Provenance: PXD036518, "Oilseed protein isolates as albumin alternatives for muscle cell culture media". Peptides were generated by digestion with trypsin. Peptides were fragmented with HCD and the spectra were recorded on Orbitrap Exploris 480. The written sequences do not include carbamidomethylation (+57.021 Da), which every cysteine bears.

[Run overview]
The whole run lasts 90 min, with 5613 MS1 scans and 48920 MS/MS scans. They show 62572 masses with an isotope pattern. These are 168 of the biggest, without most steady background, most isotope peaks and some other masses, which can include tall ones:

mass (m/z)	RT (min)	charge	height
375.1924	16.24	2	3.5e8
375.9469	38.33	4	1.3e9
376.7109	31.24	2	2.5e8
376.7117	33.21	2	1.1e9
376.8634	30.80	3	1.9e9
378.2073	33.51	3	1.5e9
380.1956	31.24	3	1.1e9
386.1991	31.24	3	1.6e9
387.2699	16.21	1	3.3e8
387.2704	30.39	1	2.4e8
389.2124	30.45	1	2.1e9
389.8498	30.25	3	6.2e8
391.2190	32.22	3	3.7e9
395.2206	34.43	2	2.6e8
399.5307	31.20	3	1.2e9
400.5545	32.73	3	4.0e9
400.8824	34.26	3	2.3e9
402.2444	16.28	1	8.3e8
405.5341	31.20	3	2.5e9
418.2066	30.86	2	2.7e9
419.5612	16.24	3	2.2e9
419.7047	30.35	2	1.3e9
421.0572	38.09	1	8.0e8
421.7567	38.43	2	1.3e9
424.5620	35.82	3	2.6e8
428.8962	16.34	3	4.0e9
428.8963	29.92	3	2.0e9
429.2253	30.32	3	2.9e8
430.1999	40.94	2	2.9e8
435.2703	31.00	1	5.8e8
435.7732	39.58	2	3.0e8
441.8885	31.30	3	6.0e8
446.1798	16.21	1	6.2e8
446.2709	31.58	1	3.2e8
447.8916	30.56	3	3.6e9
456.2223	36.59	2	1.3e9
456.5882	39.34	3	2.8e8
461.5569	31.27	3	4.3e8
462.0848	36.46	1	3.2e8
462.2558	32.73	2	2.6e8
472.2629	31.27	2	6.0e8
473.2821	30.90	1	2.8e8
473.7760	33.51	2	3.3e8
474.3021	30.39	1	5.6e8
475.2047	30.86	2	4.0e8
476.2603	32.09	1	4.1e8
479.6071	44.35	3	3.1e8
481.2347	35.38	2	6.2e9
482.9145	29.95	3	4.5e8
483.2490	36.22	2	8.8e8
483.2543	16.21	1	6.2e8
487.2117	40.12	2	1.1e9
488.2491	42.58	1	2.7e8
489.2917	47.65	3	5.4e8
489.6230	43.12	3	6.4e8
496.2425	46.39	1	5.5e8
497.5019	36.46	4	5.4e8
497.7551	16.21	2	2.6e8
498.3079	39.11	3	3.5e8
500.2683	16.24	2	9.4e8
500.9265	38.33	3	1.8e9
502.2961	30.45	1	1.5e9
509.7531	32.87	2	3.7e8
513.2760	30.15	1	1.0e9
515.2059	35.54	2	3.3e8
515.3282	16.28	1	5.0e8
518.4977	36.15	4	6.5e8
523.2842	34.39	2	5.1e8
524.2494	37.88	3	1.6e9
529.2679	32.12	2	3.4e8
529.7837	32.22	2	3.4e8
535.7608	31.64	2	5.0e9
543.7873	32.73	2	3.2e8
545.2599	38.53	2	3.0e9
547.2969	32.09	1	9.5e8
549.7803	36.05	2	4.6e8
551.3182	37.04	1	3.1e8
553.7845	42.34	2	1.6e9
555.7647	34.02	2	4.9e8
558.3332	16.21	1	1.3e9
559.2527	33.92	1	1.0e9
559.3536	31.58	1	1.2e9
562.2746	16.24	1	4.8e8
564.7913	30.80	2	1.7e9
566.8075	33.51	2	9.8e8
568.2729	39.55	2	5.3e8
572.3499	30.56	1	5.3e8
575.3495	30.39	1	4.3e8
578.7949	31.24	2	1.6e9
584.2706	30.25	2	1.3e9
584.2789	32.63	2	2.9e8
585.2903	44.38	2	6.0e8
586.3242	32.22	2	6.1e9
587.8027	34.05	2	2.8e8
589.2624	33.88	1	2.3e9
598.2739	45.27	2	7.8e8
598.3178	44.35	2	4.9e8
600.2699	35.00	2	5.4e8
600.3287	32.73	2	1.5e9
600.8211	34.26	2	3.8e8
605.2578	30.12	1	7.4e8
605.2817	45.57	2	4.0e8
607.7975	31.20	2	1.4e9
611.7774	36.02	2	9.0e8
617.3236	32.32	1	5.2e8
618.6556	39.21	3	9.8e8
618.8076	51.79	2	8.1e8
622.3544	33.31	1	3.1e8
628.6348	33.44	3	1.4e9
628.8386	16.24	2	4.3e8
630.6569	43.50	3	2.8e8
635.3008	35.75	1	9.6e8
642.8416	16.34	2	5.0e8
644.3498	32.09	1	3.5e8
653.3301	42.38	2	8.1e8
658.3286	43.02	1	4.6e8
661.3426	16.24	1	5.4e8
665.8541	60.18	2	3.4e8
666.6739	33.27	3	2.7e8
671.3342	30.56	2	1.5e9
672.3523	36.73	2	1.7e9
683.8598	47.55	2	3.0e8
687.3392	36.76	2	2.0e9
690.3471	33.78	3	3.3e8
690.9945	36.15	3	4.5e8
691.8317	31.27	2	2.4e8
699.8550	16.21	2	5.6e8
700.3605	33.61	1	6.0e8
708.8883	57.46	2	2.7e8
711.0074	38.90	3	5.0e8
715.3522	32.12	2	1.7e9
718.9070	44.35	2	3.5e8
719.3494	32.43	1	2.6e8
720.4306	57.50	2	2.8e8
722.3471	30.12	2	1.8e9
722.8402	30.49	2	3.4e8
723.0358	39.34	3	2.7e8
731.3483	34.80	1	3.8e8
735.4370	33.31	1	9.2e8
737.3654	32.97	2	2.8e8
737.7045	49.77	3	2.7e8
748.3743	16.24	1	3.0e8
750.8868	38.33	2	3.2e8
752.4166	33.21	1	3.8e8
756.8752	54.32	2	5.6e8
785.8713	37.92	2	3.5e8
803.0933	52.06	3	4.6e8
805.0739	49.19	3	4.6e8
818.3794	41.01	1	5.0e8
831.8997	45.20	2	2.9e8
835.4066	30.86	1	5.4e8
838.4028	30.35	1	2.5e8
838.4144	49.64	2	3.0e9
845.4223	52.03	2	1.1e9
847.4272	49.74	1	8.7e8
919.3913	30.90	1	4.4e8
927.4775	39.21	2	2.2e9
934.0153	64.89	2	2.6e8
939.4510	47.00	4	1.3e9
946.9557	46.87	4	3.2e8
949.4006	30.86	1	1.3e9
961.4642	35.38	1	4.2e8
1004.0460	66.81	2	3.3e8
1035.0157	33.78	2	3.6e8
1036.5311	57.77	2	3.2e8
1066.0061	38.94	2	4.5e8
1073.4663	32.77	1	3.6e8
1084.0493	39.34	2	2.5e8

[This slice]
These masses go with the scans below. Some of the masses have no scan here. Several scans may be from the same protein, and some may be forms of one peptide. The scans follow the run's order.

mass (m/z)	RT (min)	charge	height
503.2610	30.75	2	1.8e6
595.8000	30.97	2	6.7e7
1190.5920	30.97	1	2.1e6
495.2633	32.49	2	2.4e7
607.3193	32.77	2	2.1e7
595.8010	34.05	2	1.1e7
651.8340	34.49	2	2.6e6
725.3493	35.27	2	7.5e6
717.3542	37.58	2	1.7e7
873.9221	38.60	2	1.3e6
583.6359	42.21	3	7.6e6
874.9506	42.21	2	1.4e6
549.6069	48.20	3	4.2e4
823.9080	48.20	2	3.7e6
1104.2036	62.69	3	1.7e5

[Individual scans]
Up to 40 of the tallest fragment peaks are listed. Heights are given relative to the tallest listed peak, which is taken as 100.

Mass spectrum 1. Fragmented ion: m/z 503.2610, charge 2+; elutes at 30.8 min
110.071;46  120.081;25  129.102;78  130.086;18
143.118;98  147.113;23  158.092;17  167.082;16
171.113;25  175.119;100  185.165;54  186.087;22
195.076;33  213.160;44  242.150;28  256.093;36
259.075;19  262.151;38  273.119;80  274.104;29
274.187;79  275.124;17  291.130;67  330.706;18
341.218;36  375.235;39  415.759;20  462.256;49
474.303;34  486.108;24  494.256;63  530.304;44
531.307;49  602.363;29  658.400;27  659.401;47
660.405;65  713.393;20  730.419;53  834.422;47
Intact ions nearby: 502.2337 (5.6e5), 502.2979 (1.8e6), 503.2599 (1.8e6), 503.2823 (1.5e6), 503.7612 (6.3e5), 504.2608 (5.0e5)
Peak identities:
ion	m/z
y1 +R	175.119
y2 +S	262.151
y3 +I	375.235
y4 +V	474.303
y5 +Q	602.363
y6 +Q	730.419
y1-NH3	158.092
y6-NH3	713.393
b2-NH3	259.075
p-H2O 2+	494.256
internal QVI	341.218
Peptide: QM[+15.9949]QQVISR, probability 99%

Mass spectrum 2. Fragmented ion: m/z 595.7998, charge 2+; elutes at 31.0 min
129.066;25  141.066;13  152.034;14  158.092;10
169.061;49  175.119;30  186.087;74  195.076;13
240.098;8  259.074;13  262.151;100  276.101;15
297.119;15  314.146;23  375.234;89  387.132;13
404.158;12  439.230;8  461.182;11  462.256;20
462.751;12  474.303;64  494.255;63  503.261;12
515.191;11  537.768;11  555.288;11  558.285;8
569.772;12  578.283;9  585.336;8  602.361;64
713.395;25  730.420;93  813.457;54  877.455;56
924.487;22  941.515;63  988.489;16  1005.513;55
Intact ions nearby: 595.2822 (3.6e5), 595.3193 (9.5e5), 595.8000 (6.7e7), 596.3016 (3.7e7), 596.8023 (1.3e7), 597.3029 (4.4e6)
Against scan 1, the neutral mass is about 185.08 Da heavier. Shared peaks include scan 1's y1, y2, y3, y4, y5 and y6.
Peak identities:
ion	m/z
y1 +R	175.119
y2 +S	262.151
y3 +I	375.234
y4 +V	474.303
y5 +Q	602.361
y6 +Q	730.420
y7 +M[+15.9949]	877.455
y7 2+	439.230
y8 +Q	1005.513
y8 2+	503.261
b2 +GQ	186.087
b3 +Q	314.146
b4 +M[+15.9949]	461.182
y5-NH3	585.336
y6-NH3	713.395
y7-CH4SO	813.457
y8-CH4SO	941.515
y8-NH3	988.489
y8-H2O 2+	494.255
y9-H2O 2+	558.285
b2-NH3	169.061
b3-NH3	297.119
a2	158.092
internal QM[+15.9949]	276.101
internal QQM[+15.9949]	404.158
Peptide: GQQM[+15.9949]QQVISR, probability 99%

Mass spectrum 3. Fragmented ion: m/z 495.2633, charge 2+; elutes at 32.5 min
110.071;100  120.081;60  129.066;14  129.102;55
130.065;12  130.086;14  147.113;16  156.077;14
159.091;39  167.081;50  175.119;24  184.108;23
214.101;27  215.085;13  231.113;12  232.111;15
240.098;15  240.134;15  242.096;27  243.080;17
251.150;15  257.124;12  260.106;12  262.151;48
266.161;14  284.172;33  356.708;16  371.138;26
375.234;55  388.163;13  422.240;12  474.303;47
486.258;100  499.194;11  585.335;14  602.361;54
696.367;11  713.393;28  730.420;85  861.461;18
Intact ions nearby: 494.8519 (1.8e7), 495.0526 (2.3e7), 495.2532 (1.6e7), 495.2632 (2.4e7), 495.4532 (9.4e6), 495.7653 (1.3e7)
Relative to scan 1, the neutral mass is about 16.00 Da lighter. Recurring here: scan 1's y1, y2, y3, y4, y5 and y6.
Peak identities:
ion	m/z
y1 +R	175.119
y2 +S	262.151
y3 +I	375.234
y4 +V	474.303
y5 +Q	602.361
y6 +Q	730.420
y7 +M	861.461
b2 +QM	260.106
b3 +Q	388.163
y5-NH3	585.335
y6-NH3	713.393
y6-H2O 2+	356.708
b2-H2O	242.096
b2-NH3	243.080
b3-NH3	371.138
b4-NH3	499.194
a2	232.111
p-H2O 2+	486.258
internal QQ	257.124
Peptide: QMQQVISR, probability 99%

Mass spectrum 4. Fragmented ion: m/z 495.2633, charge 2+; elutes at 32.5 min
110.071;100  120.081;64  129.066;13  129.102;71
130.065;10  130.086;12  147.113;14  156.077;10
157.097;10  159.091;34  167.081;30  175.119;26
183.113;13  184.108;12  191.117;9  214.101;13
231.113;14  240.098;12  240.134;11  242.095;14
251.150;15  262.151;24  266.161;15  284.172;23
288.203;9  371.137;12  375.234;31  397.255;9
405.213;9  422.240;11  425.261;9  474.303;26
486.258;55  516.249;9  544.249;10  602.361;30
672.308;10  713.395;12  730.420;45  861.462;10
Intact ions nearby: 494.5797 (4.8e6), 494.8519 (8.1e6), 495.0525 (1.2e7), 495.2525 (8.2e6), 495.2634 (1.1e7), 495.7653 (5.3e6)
Same precursor as scan 3 and at about the same time. Recurring here: scan 3's y1, y2, y3, y4, y5, y6 and y7.
Peak identities:
ion	m/z
y1 +R	175.119
y2 +S	262.151
y3 +I	375.234
y4 +V	474.303
y5 +Q	602.361
y6 +Q	730.420
y7 +M	861.462
y6-NH3	713.395
b2-H2O	242.095
b3-NH3	371.137
p-H2O 2+	486.258
Peptide: QMQQVISR, probability 99%

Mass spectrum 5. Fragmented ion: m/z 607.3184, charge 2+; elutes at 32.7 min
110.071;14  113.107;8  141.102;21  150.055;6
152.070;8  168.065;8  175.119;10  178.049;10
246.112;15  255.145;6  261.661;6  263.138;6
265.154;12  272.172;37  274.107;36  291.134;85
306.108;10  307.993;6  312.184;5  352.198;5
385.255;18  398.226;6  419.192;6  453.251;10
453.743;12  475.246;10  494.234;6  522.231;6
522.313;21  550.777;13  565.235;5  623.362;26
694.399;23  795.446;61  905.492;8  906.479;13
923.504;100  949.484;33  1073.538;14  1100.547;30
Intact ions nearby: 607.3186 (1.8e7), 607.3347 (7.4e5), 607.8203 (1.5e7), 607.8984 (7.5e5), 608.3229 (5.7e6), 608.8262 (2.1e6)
Peak identities:
ion	m/z
y1 +R	175.119
y2 +P	272.172
y3 +L	385.255
y4 +H	522.313
y5 +T	623.362
y5 2+	312.184
y6 +A	694.399
y7 +T	795.446
y7 2+	398.226
y8 +Q	923.504
b2 +[+27.9949]-VY	291.134
b3 +Q	419.192
y2-NH3	255.145
y8-H2O	905.492
y8-NH3	906.479
y8-H2O 2+	453.251
y8-NH3 2+	453.743
a2	263.138
internal THL	352.198
imm(H)	110.071
Peptide: [+27.9949]-VYQTATHLPR, probability 80%; alternatively none of these, probability 20%

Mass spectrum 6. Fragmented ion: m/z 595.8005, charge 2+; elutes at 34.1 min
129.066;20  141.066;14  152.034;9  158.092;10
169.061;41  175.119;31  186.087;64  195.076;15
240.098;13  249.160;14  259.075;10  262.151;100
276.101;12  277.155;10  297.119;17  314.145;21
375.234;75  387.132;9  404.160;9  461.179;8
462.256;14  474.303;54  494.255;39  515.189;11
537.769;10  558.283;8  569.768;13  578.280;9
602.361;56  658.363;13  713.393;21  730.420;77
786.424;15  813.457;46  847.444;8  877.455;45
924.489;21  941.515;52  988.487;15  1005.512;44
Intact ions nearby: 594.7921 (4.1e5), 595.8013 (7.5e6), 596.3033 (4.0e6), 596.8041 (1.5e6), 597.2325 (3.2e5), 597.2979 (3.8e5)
Same precursor as scan 2, but 3 min later. Shared peaks include scan 2's y1, y2, y3, y4, y5, y6, y7 and y8.
Peak identities:
ion	m/z
y1 +R	175.119
y2 +S	262.151
y3 +I	375.234
y4 +V	474.303
y5 +Q	602.361
y6 +Q	730.420
y7 +M[+15.9949]	877.455
y8 +Q	1005.512
b2 +GQ	186.087
b3 +Q	314.145
b4 +M[+15.9949]	461.179
y6-NH3	713.393
y7-CH4SO	813.457
y8-CH4SO	941.515
y8-NH3	988.487
y8-H2O 2+	494.255
y9-H2O 2+	558.283
b2-NH3	169.061
b3-NH3	297.119
a2	158.092
internal QM[+15.9949]	276.101
internal QQM[+15.9949]	404.160
Peptide: GQQM[+15.9949]QQVISR, probability 99%

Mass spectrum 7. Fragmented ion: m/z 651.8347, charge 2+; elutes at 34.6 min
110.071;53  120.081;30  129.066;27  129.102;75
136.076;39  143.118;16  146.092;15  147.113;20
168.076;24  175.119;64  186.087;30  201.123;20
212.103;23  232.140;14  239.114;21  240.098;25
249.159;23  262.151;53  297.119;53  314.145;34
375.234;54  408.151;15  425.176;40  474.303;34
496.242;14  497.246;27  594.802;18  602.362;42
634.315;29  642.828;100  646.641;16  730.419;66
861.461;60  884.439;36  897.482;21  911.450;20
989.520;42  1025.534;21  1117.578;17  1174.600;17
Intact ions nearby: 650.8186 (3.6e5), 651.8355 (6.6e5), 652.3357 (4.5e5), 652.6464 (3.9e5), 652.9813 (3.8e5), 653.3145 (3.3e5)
Relative to scan 3, the neutral mass is about 313.14 Da heavier. Shared peaks include that scan's y1, y2, y3, y4, y5, y6 and y7.
Peak identities:
ion	m/z
y1 +R	175.119
y2 +S	262.151
y3 +I	375.234
y4 +V	474.303
y5 +Q	602.362
y6 +Q	730.419
y7 +M	861.461
y8 +Q	989.520
y9 +Q	1117.578
y10 +G	1174.600
b2 +QG	186.087
b3 +Q	314.145
b2-H2O	168.076
b3-NH3	297.119
b4-NH3	425.176
p-H2O 2+	642.828
internal IS	201.123
Peptide: QGQQMQQVISR, probability 99%

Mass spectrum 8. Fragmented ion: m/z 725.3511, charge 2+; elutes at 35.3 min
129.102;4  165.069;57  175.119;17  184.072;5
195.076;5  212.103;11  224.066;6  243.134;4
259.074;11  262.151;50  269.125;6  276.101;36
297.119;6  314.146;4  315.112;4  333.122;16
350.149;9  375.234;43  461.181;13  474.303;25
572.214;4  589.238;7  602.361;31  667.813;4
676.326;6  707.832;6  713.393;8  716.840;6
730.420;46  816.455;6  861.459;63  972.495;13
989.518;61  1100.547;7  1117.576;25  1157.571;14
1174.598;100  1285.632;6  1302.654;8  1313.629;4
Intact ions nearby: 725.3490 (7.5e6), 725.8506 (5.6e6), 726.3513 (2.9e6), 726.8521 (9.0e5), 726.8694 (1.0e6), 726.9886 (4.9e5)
Compared with scan 6, this peptide measures about 259.10 Da heavier. The peaks in common include that scan's y1, y2, y3, y4, y5 and y6.
Peak identities:
ion	m/z
y1 +R	175.119
y2 +S	262.151
y3 +I	375.234
y4 +V	474.303
y5 +Q	602.361
y6 +Q	730.420
y7 +M	861.459
y8 +Q	989.518
y9 +Q	1117.576
y10 +G	1174.598
y11 +Q	1302.654
b2 +M[+15.9949]Q	276.101
b3 +G	333.122
b4 +Q	461.181
b5 +Q	589.238
y6-NH3	713.393
y8-NH3	972.495
y9-NH3	1100.547
y10-NH3	1157.571
y11-NH3	1285.632
b2-CH4SO	212.103
b2-NH3	259.074
b3-CH4SO	269.125
b3-H2O	315.112
b5-NH3	572.214
p-NH3 2+	716.840
internal QGQ	314.146
Peptide: M[+15.9949]QGQQMQQVISR, probability 99%

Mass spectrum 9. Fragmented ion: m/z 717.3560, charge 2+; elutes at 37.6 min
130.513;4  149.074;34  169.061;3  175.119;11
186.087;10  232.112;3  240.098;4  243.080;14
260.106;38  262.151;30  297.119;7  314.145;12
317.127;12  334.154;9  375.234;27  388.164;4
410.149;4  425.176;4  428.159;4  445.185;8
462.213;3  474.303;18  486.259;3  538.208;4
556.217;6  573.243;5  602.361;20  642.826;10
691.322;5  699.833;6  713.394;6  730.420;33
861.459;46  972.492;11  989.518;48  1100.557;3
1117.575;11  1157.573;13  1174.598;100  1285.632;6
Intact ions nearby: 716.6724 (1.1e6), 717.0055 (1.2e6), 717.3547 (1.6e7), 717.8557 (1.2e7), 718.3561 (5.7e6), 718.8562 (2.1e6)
Against scan 8, the neutral mass is about 15.99 Da lighter. Shared peaks include scan 8's y3, y4, y5, y6, y7, y8, y9 and y10. Shifted by that mass: scan 8's b2 to 260.106, b3 to 317.127, b4 to 445.185, b5 to 573.243.
Peak identities:
ion	m/z
y1 +R	175.119
y2 +S	262.151
y3 +I	375.234
y4 +V	474.303
y5 +Q	602.361
y6 +Q	730.420
y7 +M	861.459
y8 +Q	989.518
y9 +Q	1117.575
y10 +G	1174.598
b2 +MQ	260.106
b3 +G	317.127
b4 +Q	445.185
b5 +Q	573.243
y6-NH3	713.394
y8-NH3	972.492
y8-H2O 2+	486.259
y9-NH3	1100.557
y10-NH3	1157.573
y11-NH3	1285.632
y11-H2O 2+	642.826
b2-NH3	243.080
b4-NH3	428.159
b5-NH3	556.217
a2	232.112
internal QG	186.087
internal QGQ	314.145
internal QQM	388.164
Peptide: MQGQQMQQVISR, probability 99%

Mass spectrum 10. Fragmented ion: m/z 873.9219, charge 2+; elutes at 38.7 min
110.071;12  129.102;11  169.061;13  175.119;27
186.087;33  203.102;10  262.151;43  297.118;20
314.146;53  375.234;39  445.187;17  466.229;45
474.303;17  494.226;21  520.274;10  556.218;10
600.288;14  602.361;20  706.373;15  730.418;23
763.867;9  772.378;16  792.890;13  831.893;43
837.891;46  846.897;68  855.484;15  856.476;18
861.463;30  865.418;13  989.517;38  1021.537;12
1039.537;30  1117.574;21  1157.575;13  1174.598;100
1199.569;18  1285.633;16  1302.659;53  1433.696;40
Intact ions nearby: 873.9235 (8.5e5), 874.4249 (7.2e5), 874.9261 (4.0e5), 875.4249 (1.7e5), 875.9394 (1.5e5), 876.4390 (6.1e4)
Compared with scan 9, this peptide measures about 313.13 Da heavier. Recurring here: that scan's y3, y4, y5, y6, y7, y8, y9 and y10.
Peak identities:
ion	m/z
y1 +R	175.119
y2 +S	262.151
y3 +I	375.234
y4 +V	474.303
y5 +Q	602.361
y6 +Q	730.418
y7 +M	861.463
y8 +Q	989.517
y9 +Q	1117.574
y10 +G	1174.598
y11 +Q	1302.659
y12 +M	1433.696
b2 +GQ	186.087
b3 +Q	314.146
b4 +M	445.187
y10-NH3	1157.575
y11-NH3	1285.633
y13-H2O 2+	772.378
b2-NH3	169.061
b3-NH3	297.118
b5-NH3	556.218
Peptide: GQQMQGQQMQQVISR, probability 99%

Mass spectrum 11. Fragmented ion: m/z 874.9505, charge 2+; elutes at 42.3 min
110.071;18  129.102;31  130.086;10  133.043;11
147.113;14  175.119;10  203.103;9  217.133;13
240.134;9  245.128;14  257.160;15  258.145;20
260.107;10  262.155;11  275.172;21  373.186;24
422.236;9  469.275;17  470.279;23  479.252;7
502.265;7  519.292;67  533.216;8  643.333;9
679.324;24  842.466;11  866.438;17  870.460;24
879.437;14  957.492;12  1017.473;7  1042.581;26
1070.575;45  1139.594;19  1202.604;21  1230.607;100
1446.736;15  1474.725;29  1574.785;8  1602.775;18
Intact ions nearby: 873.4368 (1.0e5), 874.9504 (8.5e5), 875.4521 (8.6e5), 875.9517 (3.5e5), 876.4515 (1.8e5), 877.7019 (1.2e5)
Peak identities:
ion	m/z
y1 +K	147.113
y2 +Q	275.172
y3 +F	422.236
y4 +P	519.292
y5 +C	679.324
y7 +SI	879.437
b2 +VC	260.107
b5 +NIR	643.333
b7 +QV	870.460
b8 +S	957.492
b8 2+	479.252
b9 +I	1070.575
b10 +C	1230.607
b12 +PF	1474.725
b13 +Q	1602.775
y1-H2O	129.102
y1-NH3	130.086
y2-H2O	257.160
y2-NH3	258.145
y4-NH3	502.265
a7	842.466
a9	1042.581
a10	1202.604
a12	1446.736
a13	1574.785
p-NH3 2+	866.438
internal PF-CO	217.133
internal PF	245.128
internal PFQ	373.186
internal CPFQ	533.216
imm(C(cam))	133.043
Peptide: VCNIRQVSICPFQK, probability 99%

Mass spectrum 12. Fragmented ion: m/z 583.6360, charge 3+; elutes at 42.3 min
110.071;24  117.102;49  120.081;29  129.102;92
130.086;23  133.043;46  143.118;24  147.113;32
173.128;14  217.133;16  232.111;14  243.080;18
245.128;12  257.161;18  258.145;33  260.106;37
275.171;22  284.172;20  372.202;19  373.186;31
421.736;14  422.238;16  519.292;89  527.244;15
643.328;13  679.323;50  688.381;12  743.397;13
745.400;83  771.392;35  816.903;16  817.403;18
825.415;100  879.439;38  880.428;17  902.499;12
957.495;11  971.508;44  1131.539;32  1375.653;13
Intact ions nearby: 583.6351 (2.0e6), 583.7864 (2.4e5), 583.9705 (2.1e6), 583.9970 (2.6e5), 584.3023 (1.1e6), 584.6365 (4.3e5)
The same neutral mass as scan 11, in a different charge state and at about the same time. Recurring here: scan 11's b5, b8, y1, y2, y3, y4, y5 and y7.
Peak identities:
ion	m/z
y1 +K	147.113
y2 +Q	275.171
y3 +F	422.238
y4 +P	519.292
y5 +C	679.323
y7 +SI	879.439
y11 2+	688.381
y12 2+ +N	745.400
y13 2+ +C	825.415
b2 +VC	260.106
b5 +NIR	643.328
b6 +Q	771.392
b8 +VS	957.495
y1-H2O	129.102
y1-NH3	130.086
y2-H2O	257.161
y2-NH3	258.145
y13-NH3 2+	816.903
a2	232.111
a6	743.397
internal PF-CO	217.133
internal PF	245.128
internal PFQ	373.186
imm(F)	120.081
imm(C(cam))	133.043
y13-NH3 2+ isotope	817.403
Peptide: VCNIRQVSICPFQK, probability 99%

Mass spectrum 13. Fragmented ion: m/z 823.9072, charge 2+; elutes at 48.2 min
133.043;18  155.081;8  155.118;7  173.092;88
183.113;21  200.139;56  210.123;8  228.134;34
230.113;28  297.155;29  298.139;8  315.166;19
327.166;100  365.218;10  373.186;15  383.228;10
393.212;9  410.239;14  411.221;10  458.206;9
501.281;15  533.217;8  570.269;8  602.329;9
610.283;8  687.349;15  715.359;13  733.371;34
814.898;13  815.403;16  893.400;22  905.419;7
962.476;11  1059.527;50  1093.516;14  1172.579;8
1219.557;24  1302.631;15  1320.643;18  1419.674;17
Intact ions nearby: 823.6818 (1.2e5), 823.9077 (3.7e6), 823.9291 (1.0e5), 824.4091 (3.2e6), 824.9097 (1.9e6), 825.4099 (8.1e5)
Peak identities:
ion	m/z
y2 +PG	173.092
y3 +G	230.113
y4 +P	327.166
y5 +M	458.206
y7 +KT	687.349
y8 +Q	815.403
y9 +F	962.476
y10 +P	1059.527
y11 +C	1219.557
y11 2+	610.283
y13 +SI	1419.674
b2 +QV	228.134
b3 +S	315.166
b11	1320.643
y2-H2O	155.081
b2-H2O	210.123
b3-H2O	297.155
b3-NH3	298.139
b4-H2O	410.239
b4-NH3	411.221
b5-H2O	570.269
b10-NH3	1172.579
b11-H2O	1302.631
a2	200.139
p-H2O 2+	814.898
internal PFQ	373.186
internal PFQK	501.281
internal CPFQ	533.217
internal PFQKT	602.329
internal PFQKTM	733.371
imm(C(cam))	133.043
Peptide: QVSICPFQKTMPGPG, probability 99%

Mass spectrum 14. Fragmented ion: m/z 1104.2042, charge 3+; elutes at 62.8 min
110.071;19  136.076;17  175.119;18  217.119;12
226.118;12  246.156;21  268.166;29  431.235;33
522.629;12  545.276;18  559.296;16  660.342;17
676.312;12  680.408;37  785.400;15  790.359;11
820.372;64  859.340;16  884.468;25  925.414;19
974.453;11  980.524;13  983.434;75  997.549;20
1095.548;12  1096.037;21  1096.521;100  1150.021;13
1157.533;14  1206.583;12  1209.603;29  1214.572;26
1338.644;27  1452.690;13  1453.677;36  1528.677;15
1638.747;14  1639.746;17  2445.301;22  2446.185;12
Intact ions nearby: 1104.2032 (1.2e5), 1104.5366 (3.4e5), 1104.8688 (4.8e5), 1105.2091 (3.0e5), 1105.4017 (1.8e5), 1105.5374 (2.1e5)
Peak identities: no assignments
Peptide: no peptide assigned

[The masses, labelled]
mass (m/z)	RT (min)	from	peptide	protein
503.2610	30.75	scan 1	QM[+15.9949]QQVISR	Napin embryo-specific (P09893)
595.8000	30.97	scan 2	GQQM[+15.9949]QQVISR	Napin embryo-specific (P09893)
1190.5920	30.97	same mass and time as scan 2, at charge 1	GQQM[+15.9949]QQVISR	Napin embryo-specific (P09893)
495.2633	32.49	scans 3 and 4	QMQQVISR	Napin embryo-specific (P09893)
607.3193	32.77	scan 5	[+27.9949]-VYQTATHLPR (uncertain)	Napin embryo-specific (P09893), if the peptide is right
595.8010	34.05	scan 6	GQQM[+15.9949]QQVISR	Napin embryo-specific (P09893)
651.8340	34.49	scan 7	QGQQMQQVISR	Napin embryo-specific (P09893)
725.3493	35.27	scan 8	M[+15.9949]QGQQMQQVISR	Napin embryo-specific (P09893)
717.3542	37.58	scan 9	MQGQQMQQVISR	Napin embryo-specific (P09893)
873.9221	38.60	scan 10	GQQMQGQQMQQVISR	Napin embryo-specific (P09893)
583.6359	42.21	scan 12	VCNIRQVSICPFQK	Napin embryo-specific (P09893)
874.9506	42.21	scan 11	VCNIRQVSICPFQK	Napin embryo-specific (P09893)
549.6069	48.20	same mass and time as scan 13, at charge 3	QVSICPFQKTMPGPG	Napin embryo-specific (P09893)
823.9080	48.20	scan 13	QVSICPFQKTMPGPG	Napin embryo-specific (P09893)
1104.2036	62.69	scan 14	unknown	-

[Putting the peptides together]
- Scans 1, 2, 3, 4, 6, 7, 8, 9, 10, 11, 12 and 13: 7 peptides of Napin embryo-specific (P09893). These scans cover residues 140-154 and 165-184 of its 186 residues. Scan 5 may belong here too.